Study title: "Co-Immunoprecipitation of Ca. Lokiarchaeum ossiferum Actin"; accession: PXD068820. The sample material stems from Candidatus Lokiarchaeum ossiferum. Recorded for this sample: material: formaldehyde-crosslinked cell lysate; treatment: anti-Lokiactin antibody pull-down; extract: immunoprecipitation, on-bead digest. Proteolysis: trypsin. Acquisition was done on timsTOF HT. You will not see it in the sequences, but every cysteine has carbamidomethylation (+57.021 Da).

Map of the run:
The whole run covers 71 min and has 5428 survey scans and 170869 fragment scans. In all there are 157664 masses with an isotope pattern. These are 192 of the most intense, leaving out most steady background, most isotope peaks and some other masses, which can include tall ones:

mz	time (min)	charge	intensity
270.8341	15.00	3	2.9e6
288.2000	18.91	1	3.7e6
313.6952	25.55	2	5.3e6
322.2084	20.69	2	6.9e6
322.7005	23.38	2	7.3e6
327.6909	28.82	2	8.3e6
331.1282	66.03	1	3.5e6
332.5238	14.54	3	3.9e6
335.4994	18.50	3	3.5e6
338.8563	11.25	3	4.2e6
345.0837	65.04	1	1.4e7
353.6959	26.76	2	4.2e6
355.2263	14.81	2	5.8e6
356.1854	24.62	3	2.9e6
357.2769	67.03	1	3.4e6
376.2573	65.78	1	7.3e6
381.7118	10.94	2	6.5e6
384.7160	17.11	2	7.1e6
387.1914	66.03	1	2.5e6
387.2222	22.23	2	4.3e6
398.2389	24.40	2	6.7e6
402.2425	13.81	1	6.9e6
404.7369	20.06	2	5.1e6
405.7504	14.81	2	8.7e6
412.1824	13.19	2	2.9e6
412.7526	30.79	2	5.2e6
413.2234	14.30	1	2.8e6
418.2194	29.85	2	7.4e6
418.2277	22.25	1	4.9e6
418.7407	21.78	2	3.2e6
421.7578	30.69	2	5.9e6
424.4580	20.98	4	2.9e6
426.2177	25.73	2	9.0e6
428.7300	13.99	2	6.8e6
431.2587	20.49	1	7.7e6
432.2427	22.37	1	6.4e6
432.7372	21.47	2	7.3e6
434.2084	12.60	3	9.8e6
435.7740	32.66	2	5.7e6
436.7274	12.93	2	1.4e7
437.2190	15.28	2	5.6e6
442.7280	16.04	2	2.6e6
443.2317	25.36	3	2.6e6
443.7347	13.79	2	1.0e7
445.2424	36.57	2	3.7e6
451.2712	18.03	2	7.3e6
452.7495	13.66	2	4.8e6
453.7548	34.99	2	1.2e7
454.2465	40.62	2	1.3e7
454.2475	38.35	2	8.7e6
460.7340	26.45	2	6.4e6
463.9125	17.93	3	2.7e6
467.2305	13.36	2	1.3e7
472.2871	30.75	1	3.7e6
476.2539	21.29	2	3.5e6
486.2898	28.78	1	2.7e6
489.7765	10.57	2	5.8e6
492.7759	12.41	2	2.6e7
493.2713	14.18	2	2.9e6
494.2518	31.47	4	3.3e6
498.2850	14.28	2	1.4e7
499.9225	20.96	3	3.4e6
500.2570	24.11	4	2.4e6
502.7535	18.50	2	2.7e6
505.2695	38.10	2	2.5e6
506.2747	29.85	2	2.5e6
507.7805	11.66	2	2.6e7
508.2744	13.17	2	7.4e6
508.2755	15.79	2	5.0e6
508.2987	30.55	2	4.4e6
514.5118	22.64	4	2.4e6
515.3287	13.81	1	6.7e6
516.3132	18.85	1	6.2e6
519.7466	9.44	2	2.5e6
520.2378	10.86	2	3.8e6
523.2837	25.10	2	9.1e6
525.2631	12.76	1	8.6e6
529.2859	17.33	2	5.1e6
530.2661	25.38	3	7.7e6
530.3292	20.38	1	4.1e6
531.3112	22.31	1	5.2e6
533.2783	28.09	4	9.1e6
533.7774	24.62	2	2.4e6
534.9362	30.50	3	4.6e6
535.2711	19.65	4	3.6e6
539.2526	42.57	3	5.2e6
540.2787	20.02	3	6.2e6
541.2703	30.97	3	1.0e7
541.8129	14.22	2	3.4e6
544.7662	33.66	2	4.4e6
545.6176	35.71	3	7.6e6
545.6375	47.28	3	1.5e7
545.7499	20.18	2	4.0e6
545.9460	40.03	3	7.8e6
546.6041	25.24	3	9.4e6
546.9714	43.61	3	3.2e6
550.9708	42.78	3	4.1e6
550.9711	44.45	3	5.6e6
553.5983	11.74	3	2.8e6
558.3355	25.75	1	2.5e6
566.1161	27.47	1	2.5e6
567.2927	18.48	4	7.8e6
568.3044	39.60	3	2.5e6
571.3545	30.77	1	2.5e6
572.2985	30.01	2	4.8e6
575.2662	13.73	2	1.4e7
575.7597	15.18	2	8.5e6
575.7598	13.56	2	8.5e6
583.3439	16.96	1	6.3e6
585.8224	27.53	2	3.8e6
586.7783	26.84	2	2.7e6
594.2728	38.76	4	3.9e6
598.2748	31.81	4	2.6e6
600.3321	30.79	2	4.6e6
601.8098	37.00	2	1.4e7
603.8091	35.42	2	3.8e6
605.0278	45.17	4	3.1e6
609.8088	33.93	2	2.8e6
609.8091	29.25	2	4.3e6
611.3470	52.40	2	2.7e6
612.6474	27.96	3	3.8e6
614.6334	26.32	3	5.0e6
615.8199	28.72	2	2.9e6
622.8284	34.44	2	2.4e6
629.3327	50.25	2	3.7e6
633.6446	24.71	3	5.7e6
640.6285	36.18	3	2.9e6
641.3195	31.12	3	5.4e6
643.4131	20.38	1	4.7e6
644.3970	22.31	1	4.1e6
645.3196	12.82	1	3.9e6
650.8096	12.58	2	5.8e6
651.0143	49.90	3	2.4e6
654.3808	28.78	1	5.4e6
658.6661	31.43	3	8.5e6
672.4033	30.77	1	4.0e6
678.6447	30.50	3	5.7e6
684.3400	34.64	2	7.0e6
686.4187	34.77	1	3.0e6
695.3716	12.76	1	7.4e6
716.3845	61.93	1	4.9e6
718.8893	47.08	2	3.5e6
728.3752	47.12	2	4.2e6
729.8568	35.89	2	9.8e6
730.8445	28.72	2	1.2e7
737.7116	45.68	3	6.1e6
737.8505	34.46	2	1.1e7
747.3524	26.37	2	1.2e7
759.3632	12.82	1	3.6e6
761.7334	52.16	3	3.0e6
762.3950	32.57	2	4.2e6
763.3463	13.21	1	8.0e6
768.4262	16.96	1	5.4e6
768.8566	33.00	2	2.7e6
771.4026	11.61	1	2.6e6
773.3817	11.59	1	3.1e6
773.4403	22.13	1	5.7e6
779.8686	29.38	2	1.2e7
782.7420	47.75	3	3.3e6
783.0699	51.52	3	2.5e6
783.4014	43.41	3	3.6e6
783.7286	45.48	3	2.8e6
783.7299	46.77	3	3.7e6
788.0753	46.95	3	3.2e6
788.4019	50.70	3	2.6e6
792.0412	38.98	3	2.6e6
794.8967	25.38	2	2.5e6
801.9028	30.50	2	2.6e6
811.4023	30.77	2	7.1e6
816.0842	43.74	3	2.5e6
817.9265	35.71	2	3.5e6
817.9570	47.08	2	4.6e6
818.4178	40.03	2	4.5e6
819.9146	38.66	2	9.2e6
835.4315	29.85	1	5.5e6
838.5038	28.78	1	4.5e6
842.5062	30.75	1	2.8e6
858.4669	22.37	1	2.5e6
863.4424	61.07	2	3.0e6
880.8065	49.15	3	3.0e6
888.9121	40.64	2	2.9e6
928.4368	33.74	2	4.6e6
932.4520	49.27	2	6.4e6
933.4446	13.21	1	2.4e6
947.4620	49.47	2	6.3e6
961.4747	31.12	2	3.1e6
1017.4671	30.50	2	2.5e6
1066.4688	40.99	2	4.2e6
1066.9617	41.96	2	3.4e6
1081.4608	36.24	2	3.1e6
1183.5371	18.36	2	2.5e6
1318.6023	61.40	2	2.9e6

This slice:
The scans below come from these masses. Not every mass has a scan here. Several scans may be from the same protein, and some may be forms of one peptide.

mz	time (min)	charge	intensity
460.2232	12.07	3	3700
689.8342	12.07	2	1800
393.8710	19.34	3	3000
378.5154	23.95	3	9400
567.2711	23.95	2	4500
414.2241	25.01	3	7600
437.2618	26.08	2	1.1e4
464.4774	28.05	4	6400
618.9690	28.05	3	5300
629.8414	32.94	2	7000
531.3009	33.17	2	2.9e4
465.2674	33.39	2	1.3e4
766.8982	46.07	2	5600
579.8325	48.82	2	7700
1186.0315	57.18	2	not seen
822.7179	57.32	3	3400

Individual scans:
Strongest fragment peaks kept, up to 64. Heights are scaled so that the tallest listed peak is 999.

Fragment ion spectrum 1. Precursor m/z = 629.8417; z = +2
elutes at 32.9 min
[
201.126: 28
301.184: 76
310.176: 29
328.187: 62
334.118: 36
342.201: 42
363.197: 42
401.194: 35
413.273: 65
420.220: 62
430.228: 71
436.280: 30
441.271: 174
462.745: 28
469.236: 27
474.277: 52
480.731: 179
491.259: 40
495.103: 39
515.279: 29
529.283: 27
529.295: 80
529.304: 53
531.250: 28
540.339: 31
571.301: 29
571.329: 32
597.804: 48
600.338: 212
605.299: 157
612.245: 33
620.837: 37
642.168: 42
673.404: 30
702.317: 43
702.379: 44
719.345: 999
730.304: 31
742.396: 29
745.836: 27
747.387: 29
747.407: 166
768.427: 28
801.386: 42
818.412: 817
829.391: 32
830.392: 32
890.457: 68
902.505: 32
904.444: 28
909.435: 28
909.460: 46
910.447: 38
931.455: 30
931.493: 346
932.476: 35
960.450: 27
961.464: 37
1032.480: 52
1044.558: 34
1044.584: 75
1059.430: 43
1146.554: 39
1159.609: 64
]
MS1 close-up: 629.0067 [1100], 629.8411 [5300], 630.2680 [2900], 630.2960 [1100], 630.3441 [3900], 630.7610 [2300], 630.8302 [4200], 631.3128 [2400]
Proposed peptide: VDILVNNAGTSR, probability 99%
Protein: L-rhamnose 1-dehydrogenase (NADP(+)) (NEF87_002425, A0ABY6HRK1)
What each peak is: 363.197: y3 | 420.220: y4 | 491.259: y5 | 605.299: y6 | 719.345: y7 | 818.412: y8 | 931.493: y9 | 1044.584: y10 | 1159.609: y11 | 328.187: b3 | 441.271: b4 | 540.339: b5 | 768.427: b7 | 702.317: y7-NH3 | 801.386: y8-NH3 | 401.194: y8-NH3++ | 571.301: y11-H2O++ | 310.176: b3-H2O | 413.273: a4 | 620.837: precursor-H2O++ | 342.201: int DIL

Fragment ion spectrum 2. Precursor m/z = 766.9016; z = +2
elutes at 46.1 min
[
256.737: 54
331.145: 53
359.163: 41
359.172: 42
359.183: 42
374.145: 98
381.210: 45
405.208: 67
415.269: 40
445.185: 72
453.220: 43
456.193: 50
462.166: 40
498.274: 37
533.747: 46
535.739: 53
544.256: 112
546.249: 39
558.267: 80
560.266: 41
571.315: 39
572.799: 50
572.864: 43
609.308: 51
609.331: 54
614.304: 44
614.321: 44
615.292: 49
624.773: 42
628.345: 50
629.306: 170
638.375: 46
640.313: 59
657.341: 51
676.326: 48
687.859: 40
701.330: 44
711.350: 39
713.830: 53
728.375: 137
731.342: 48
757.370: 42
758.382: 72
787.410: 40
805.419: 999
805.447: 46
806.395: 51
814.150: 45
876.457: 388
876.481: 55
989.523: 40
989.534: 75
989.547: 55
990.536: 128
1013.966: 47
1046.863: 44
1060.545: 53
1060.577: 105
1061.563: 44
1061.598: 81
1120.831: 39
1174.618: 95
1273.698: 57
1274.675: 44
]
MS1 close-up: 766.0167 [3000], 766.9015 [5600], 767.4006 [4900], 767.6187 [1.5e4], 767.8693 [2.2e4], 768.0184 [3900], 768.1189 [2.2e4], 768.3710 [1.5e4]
Proposed peptide: VCVNALAPGFVETR, probability 99%
Protein: L-rhamnose 1-dehydrogenase (NADP(+)) (NEF87_002425, A0ABY6HRK1)
What each peak is: 405.208: y3 | 805.419: y7 | 876.457: y8 | 989.547: y9 | 1060.577: y10 | 1174.618: y11 | 1273.698: y12 | 359.172: b3 | 544.256: b5 | 657.341: b6 | 728.375: b7 | 787.410: y7-H2O | 628.345: y12-H2O++ | 456.193: b4-NH3 | 640.313: b6-NH3 | 711.350: b7-NH3 | 758.382: precursor-NH3++ | 445.185: int CVNA

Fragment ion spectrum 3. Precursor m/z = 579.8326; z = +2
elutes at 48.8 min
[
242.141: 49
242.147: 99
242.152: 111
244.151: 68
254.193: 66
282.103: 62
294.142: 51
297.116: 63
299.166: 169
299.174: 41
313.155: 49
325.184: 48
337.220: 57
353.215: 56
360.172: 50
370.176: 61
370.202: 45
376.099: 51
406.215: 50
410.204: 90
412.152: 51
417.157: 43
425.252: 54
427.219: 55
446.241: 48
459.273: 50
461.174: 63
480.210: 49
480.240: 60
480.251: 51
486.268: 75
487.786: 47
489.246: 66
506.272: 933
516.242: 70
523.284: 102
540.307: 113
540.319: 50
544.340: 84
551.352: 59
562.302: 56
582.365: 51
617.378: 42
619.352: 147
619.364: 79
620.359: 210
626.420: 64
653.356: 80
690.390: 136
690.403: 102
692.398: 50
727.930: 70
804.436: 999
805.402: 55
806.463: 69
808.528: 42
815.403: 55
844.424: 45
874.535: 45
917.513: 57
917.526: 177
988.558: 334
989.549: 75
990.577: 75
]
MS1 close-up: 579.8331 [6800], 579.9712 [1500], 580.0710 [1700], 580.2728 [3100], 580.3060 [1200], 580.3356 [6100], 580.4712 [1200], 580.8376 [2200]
Proposed peptide: GIAINAIPFSR, probability 99%
Protein: L-rhamnose 1-dehydrogenase (NADP(+)) (NEF87_002425, A0ABY6HRK1)
What each peak is: 506.272: y4 | 619.352: y5 | 690.390: y6 | 804.436: y7 | 917.526: y8 | 988.558: y9 | 242.152: b3 | 540.319: b6 | 489.246: y4-NH3 | 486.268: y9-NH3++ | 337.220: b4-H2O | 523.284: b6-NH3 | 299.174: int AIN

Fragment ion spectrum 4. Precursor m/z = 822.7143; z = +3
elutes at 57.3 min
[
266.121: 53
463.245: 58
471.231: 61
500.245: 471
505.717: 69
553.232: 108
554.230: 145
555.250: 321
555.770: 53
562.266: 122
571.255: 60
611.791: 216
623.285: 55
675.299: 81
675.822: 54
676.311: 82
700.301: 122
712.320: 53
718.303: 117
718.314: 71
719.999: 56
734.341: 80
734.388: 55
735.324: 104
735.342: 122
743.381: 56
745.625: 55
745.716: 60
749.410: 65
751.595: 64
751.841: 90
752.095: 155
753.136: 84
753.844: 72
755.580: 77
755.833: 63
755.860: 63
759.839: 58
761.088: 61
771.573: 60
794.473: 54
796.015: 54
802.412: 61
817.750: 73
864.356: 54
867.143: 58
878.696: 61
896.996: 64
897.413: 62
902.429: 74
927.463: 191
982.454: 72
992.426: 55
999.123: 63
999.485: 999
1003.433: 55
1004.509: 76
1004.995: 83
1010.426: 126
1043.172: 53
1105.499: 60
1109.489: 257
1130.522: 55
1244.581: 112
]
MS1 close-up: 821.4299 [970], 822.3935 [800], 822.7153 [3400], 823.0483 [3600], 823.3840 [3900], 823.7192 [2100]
Proposed peptide: EQQNAFYEVLNMPNLNEEQR, probability 40%
What each peak is: 675.299: y5 | 902.429: y7 | 999.485: y8 | 500.245: y8++ | 1130.522: y9 | 1244.581: y10 | 571.255: b5 | 718.314: b6 | 1010.426: b8 | 1109.489: b9 | 982.454: y8-NH3 | 553.232: b5-H2O | 700.301: b6-H2O | 864.356: b7-NH3

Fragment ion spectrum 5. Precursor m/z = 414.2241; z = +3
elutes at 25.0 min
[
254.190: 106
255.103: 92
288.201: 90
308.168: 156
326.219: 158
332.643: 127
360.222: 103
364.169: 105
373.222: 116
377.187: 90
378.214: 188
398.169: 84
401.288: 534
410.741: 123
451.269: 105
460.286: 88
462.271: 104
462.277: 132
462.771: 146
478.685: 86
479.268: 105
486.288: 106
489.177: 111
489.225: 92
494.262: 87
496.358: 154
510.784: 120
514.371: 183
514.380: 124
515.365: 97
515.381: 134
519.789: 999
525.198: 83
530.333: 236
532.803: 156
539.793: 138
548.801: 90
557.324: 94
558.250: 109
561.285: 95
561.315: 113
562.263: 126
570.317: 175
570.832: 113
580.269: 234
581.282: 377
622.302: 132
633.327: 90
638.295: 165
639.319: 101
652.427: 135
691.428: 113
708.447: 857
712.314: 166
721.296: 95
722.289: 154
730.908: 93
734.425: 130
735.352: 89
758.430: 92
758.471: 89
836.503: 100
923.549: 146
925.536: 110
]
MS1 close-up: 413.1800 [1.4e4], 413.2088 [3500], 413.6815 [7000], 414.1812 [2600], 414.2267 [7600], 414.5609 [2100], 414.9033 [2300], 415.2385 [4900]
Proposed peptide: TTDSQGHILIR, probability 99%
Protein: Carboxypeptidase regulatory-like domain-containing protein (NEF87_003374, A0ABY6HX02)
What each peak is: 288.201: y2 | 401.288: y3 | 514.371: y4 | 326.219: y5++ | 708.447: y6 | 836.503: y7 | 923.549: y8 | 462.277: y8++ | 519.789: y9++ | 570.317: y10++ | 496.358: y4-H2O | 691.428: y6-NH3 | 510.784: y9-H2O++ | 561.315: y10-H2O++

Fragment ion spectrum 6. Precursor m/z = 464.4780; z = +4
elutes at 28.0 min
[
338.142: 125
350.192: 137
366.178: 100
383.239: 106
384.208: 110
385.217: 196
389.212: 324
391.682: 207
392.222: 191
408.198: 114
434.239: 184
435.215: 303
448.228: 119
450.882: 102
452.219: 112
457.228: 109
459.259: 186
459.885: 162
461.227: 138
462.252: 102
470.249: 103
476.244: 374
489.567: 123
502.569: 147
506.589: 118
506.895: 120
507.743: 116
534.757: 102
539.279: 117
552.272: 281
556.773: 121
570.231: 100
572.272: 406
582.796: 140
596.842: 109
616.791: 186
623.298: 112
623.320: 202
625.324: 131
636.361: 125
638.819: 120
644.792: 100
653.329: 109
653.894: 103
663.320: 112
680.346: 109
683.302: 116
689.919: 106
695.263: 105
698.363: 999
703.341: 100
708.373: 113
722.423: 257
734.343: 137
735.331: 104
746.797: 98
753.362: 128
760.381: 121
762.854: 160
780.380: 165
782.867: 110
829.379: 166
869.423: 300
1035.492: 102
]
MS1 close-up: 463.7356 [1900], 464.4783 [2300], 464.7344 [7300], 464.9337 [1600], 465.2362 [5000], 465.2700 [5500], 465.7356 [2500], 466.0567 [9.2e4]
Proposed peptide: AEHLDRFPHEFSGGQK, probability 90%
Protein: Glucose import ATP-binding protein GlcV (NEF87_000727, A0ABY6HNI6)
What each peak is: 389.212: y4 | 476.244: y5 | 623.320: y6 | 506.589: y13+++ | 338.142: b3 | 869.423: b7 | 435.215: b7++ | 552.272: b9++ | 616.791: b10++ | 489.567: b12+++ | 734.343: y7-H2O | 735.331: y7-NH3 | 366.178: int HLD | 385.217: int LDR

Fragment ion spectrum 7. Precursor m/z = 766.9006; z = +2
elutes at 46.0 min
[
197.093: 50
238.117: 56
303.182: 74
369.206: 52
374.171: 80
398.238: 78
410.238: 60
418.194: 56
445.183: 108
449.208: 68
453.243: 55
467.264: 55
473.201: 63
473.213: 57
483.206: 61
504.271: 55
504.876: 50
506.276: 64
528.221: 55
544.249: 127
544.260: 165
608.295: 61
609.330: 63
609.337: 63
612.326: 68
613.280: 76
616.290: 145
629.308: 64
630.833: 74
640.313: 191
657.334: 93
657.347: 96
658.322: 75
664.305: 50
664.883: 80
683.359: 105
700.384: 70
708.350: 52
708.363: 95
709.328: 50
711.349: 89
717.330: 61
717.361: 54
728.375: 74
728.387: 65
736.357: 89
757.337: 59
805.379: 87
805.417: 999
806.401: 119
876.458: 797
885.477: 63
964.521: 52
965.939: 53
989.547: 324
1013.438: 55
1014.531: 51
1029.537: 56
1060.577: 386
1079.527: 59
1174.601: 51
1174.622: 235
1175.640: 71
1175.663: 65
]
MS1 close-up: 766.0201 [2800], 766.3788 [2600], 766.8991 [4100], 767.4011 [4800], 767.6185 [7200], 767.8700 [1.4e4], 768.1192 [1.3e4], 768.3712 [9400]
Same precursor as scan 2 and at about the same time. Recurring here: that scan's b5, b6, b7, y7, y8, y9, y10 and y11.
Proposed peptide: VCVNALAPGFVETR, probability 99%
Protein: L-rhamnose 1-dehydrogenase (NADP(+)) (NEF87_002425, A0ABY6HRK1)
What each peak is: 504.271: y4 | 708.363: y6 | 805.417: y7 | 876.458: y8 | 989.547: y9 | 1060.577: y10 | 1174.622: y11 | 717.361: y13++ | 473.213: b4 | 544.260: b5 | 657.334: b6 | 728.375: b7 | 1029.537: b10 | 640.313: b6-NH3 | 711.349: b7-NH3 | 700.384: a7 | 398.238: int VNAL | 445.183: int CVNA

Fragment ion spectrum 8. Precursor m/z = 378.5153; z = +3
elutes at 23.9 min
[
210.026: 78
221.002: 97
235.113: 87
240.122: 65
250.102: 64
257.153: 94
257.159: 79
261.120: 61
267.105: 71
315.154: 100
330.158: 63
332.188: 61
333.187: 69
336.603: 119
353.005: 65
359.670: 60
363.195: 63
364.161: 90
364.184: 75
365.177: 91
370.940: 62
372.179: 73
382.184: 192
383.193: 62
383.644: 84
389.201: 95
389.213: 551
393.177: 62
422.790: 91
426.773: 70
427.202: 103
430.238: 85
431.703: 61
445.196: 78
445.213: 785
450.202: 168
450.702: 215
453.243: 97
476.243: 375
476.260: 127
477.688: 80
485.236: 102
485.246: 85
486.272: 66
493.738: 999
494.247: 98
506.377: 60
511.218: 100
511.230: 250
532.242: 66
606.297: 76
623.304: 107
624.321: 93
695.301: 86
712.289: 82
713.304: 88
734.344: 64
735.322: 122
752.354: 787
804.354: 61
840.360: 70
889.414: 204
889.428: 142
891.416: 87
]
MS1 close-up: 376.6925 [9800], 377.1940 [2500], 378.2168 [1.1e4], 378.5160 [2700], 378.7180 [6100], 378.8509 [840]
Proposed peptide: FPHEFSGGQK, probability 99%
Protein: Glucose import ATP-binding protein GlcV (NEF87_000727, A0ABY6HNI6)
What each peak is: 332.188: y3 | 389.213: y4 | 476.243: y5 | 623.304: y6 | 752.354: y7 | 889.414: y8 | 445.213: y8++ | 493.738: y9++ | 382.184: b3 | 511.230: b4 | 257.159: y2-H2O | 606.297: y6-NH3 | 734.344: y7-H2O | 735.322: y7-NH3 | 364.184: b3-H2O | 364.161: b6-H2O++ | 267.105: int HE

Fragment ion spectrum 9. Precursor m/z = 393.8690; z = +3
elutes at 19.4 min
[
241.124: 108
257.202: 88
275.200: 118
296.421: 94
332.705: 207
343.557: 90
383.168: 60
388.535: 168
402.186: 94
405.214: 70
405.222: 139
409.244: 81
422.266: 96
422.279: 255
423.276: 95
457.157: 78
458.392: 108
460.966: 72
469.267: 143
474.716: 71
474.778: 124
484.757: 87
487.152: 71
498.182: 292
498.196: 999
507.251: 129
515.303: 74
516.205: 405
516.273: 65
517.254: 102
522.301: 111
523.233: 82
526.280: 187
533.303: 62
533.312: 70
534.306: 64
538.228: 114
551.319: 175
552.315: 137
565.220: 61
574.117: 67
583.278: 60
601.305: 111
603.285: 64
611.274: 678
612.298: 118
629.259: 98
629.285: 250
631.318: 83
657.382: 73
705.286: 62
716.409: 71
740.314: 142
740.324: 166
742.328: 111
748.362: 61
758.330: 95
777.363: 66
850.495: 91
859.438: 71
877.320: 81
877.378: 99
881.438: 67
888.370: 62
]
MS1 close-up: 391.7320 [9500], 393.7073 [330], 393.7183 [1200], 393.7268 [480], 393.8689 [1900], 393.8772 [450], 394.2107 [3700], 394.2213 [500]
Proposed peptide: EDRDLEFKK, probability 90%
Protein: L-rhamnose 1-dehydrogenase (NADP(+)) (NEF87_002425, A0ABY6HRK1)
What each peak is: 422.279: y3 | 551.319: y4 | 332.705: y5++ | 516.205: b4 | 629.285: b5 | 758.330: b6 | 517.254: b8++ | 533.312: y4-H2O | 383.168: b3-H2O | 498.196: b4-H2O | 611.274: b5-H2O | 740.324: b6-H2O | 888.370: b7-NH3 | 405.214: int EFK

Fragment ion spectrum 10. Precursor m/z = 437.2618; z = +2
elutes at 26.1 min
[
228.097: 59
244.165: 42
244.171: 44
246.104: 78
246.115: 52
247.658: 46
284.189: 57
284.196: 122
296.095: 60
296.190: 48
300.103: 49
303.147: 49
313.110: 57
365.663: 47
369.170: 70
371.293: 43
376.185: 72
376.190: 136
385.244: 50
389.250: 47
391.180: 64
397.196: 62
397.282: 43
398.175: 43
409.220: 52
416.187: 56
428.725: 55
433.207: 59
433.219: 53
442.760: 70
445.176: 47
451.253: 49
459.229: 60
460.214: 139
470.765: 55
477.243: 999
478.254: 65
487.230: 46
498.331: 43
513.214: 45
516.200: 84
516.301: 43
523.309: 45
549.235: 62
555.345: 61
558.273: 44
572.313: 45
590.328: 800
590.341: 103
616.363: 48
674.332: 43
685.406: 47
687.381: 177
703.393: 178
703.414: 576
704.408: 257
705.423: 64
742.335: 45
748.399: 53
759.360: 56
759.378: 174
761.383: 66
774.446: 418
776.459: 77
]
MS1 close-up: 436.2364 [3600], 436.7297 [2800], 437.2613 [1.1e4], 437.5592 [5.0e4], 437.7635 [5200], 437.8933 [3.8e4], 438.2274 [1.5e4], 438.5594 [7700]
Proposed peptide: VAIITGSGR, probability 99%
Protein: L-rhamnose 1-dehydrogenase (NADP(+)) (NEF87_002425, A0ABY6HRK1)
What each peak is: 376.190: y4 | 477.243: y5 | 590.328: y6 | 703.414: y7 | 774.446: y8 | 284.196: b3 | 397.282: b4 | 498.331: b5 | 555.345: b6 | 459.229: y5-H2O | 460.214: y5-NH3 | 572.313: y6-H2O | 685.406: y7-H2O | 385.244: int IITG

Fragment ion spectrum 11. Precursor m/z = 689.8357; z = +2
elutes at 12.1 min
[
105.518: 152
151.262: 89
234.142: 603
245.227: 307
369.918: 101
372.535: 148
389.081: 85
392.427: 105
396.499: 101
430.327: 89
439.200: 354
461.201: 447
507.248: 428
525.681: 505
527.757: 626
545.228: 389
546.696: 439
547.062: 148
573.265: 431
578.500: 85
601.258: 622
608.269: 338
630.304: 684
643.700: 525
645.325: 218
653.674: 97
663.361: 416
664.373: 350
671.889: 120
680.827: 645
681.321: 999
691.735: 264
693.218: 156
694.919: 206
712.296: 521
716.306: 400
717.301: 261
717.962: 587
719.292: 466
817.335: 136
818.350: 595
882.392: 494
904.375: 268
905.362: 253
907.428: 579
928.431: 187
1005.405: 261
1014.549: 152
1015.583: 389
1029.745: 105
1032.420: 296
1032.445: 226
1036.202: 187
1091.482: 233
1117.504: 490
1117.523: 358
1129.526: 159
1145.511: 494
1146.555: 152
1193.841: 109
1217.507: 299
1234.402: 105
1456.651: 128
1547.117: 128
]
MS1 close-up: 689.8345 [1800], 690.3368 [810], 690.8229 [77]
Proposed peptide: RNNSEDTSQISK, probability 98%
Protein: site-specific DNA-methyltransferase (adenine-specific) (NEF87_000479, A0ABY6HNP7)
What each peak is: 234.142: y2 | 663.361: y6 | 907.428: y8 | 601.258: b5 | 716.306: b6 | 817.335: b7 | 904.375: b8 | 1032.445: b9 | 1145.511: b10 | 573.265: b10++ | 1091.482: y10-NH3 | 608.269: b11-NH3++ | 680.827: precursor-H2O++ | 681.321: precursor-NH3++

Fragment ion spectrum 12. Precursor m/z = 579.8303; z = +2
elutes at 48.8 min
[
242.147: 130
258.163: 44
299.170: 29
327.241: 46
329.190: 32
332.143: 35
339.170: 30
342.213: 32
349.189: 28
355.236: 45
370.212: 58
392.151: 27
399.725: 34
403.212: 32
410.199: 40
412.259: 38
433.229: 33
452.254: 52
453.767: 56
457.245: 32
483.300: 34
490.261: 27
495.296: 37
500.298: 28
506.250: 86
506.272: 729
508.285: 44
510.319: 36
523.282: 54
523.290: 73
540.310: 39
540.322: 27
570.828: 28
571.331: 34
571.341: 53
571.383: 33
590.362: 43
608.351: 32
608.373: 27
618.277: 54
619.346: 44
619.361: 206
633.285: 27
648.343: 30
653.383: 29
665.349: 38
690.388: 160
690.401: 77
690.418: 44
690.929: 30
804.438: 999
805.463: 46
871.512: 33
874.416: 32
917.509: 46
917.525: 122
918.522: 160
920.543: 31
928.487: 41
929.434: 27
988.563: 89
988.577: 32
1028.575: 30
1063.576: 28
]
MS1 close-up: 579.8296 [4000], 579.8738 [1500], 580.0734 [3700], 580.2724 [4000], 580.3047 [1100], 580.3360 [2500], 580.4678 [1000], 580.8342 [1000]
Same precursor as scan 3 and at about the same time. The peaks in common include scan 3's b3, b6, y4, y5, y6, y7, y8 and y9.
Proposed peptide: GIAINAIPFSR, probability 99%
Protein: L-rhamnose 1-dehydrogenase (NADP(+)) (NEF87_002425, A0ABY6HRK1)
What each peak is: 506.272: y4 | 619.361: y5 | 690.388: y6 | 804.438: y7 | 917.525: y8 | 988.563: y9 | 242.147: b3 | 355.236: b4 | 540.310: b6 | 452.254: b5-NH3 | 523.290: b6-NH3 | 327.241: a4 | 570.828: precursor-H2O++ | 571.331: precursor-NH3++ | 299.170: int AIN | 370.212: int AINA | 412.259: int IAIN

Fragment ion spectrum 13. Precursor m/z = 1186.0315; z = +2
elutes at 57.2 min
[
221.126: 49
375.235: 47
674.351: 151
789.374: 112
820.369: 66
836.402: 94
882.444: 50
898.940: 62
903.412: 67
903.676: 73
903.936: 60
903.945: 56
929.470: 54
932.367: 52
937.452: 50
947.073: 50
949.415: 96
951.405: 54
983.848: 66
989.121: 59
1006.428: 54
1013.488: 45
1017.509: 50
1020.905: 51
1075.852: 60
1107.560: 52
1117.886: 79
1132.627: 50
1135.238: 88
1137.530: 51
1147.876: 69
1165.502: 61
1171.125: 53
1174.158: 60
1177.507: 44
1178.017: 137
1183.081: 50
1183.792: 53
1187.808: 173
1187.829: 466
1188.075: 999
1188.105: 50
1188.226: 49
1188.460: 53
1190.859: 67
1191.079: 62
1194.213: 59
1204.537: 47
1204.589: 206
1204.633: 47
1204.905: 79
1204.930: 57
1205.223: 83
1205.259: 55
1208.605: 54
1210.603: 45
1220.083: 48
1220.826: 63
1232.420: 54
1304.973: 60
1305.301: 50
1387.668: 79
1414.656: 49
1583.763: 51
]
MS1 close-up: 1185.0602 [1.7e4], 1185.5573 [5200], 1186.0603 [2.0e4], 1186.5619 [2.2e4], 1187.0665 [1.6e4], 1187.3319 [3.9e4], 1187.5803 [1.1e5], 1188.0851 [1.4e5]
Proposed peptide: TFFYNFENEYLNDPSDSIR, probability 90%
Protein: Carboxypeptidase regulatory-like domain-containing protein (NEF87_003374, A0ABY6HX02)
What each peak is: 375.235: y3 | 674.351: y6 | 789.374: y7 | 903.412: y8 | 820.369: b6 | 949.415: b7 | 932.367: b7-NH3 | 221.126: a2 | 1177.507: precursor-NH3++

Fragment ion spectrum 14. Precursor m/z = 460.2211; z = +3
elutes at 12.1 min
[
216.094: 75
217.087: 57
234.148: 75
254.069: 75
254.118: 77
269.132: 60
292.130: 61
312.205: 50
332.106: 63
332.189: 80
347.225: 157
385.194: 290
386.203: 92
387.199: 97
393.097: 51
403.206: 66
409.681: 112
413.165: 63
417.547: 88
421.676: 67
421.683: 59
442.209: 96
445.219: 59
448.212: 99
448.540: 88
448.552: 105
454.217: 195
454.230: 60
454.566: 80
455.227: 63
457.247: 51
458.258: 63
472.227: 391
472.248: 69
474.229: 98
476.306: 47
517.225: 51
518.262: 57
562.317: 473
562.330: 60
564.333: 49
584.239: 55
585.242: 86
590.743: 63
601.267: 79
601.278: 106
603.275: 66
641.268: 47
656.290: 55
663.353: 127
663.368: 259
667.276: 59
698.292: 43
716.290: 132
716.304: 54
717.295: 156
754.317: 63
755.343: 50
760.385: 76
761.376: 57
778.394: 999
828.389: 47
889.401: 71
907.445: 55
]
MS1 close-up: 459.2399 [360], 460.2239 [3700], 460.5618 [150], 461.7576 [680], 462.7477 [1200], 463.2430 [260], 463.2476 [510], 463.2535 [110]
The same neutral mass as scan 11, at another charge and at about the same time. Recurring here: scan 11's b5, b6, y2, y6 and y8.
Proposed peptide: RNNSEDTSQISK, probability 99%
Protein: site-specific DNA-methyltransferase (adenine-specific) (NEF87_000479, A0ABY6HNP7)
What each peak is: 234.148: y2 | 347.225: y3 | 562.317: y5 | 663.368: y6 | 332.189: y6++ | 778.394: y7 | 907.445: y8 | 454.217: y8++ | 385.194: b3 | 472.227: b4 | 601.267: b5 | 716.290: b6 | 458.258: y4-NH3 | 760.385: y7-H2O | 761.376: y7-NH3 | 445.219: y8-H2O++ | 603.275: y11-NH3++ | 584.239: b5-NH3 | 292.130: b5-H2O++ | 698.292: b6-H2O | 332.106: int SED

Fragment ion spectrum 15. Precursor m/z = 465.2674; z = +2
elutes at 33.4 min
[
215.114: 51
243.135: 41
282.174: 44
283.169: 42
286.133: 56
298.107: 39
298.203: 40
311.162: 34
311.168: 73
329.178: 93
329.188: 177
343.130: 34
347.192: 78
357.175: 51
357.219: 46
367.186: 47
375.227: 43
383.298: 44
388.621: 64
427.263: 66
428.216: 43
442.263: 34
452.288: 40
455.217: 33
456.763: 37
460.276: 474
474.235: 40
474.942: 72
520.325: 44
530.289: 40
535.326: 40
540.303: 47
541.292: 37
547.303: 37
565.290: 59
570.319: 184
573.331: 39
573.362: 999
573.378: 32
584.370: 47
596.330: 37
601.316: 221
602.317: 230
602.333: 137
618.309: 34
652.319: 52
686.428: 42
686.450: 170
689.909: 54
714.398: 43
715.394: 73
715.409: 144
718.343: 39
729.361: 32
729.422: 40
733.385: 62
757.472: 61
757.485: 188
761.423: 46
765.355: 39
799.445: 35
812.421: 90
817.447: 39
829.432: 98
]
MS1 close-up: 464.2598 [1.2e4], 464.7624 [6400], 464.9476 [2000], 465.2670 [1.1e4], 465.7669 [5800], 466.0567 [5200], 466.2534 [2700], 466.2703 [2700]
Proposed peptide: GDAILIEAK, probability 99%
Protein: SHSP domain-containing protein (NEF87_001540, A0ABY6HP02)
What each peak is: 347.192: y3 | 460.276: y4 | 573.362: y5 | 686.450: y6 | 757.485: y7 | 357.175: b4 | 329.178: y3-H2O | 442.263: y4-H2O | 456.763: precursor-NH3++

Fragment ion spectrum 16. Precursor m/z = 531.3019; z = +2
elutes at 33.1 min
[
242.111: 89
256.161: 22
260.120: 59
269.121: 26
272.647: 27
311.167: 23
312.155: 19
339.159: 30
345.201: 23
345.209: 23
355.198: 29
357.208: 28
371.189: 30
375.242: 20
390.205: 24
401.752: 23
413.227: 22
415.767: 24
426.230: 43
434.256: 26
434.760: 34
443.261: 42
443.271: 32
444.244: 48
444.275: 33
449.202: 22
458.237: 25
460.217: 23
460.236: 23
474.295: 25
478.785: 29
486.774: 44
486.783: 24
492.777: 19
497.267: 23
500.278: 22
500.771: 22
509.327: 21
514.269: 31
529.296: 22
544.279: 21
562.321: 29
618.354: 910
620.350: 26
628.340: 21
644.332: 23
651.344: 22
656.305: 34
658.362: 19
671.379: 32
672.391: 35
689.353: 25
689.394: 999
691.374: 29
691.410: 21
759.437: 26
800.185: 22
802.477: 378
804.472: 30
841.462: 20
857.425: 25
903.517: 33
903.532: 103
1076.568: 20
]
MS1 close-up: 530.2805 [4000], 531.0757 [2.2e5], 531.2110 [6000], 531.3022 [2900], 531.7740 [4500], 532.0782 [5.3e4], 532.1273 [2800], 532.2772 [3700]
Proposed peptide: ASTLASGVLSR, probability 75%
What each peak is: 375.242: y3 | 474.295: y4 | 618.354: y6 | 689.394: y7 | 345.201: y7++ | 802.477: y8 | 903.532: y9 | 260.120: b3 | 444.244: b5 | 671.379: y7-H2O | 443.261: y9-H2O++ | 486.774: y10-H2O++ | 242.111: b3-H2O | 355.198: b4-H2O | 426.230: b5-H2O

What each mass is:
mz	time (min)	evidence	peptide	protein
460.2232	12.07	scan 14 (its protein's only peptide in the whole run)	RNNSEDTSQISK	site-specific DNA-methyltransferase (adenine-specific) (A0ABY6HNP7) (rests on one peptide)
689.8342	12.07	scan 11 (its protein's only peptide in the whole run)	RNNSEDTSQISK	site-specific DNA-methyltransferase (adenine-specific) (A0ABY6HNP7) (rests on one peptide)
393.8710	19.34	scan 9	EDRDLEFKK	L-rhamnose 1-dehydrogenase (NADP(+)) (A0ABY6HRK1)
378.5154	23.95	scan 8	FPHEFSGGQK	Glucose import ATP-binding protein GlcV (A0ABY6HNI6)
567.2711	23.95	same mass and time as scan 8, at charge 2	FPHEFSGGQK	Glucose import ATP-binding protein GlcV (A0ABY6HNI6)
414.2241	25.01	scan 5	TTDSQGHILIR	Carboxypeptidase regulatory-like domain-containing protein (A0ABY6HX02)
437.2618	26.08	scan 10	VAIITGSGR	L-rhamnose 1-dehydrogenase (NADP(+)) (A0ABY6HRK1)
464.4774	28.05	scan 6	AEHLDRFPHEFSGGQK	Glucose import ATP-binding protein GlcV (A0ABY6HNI6)
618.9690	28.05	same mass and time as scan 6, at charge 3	AEHLDRFPHEFSGGQK	Glucose import ATP-binding protein GlcV (A0ABY6HNI6)
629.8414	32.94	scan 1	VDILVNNAGTSR	L-rhamnose 1-dehydrogenase (NADP(+)) (A0ABY6HRK1)
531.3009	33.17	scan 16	ASTLASGVLSR (uncertain)	-
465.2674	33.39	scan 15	GDAILIEAK	SHSP domain-containing protein (A0ABY6HP02)
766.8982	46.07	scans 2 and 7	VCVNALAPGFVETR	L-rhamnose 1-dehydrogenase (NADP(+)) (A0ABY6HRK1)
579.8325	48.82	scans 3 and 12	GIAINAIPFSR	L-rhamnose 1-dehydrogenase (NADP(+)) (A0ABY6HRK1)
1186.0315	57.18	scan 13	TFFYNFENEYLNDPSDSIR	Carboxypeptidase regulatory-like domain-containing protein (A0ABY6HX02)
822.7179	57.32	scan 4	EQQNAFYEVLNMPNLNEEQR (only a guess)	-

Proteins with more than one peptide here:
- Scans 1, 2, 3, 7, 9, 10 and 12: 5 peptides of L-rhamnose 1-dehydrogenase (NADP(+)) (NEF87_002425, A0ABY6HRK1). These scans cover residues 9-17, 85-96, 133-141, 183-196 and 215-225 of its 263 residues.
- Scans 5 and 13: 2 peptides of Carboxypeptidase regulatory-like domain-containing protein (NEF87_003374, A0ABY6HX02). These scans cover residues 201-219 and 512-522 of its 589 residues.
- Scans 6 and 8: 2 peptides of Glucose import ATP-binding protein GlcV (NEF87_000727, A0ABY6HNI6). These scans cover residues 160-175 of its 340 residues.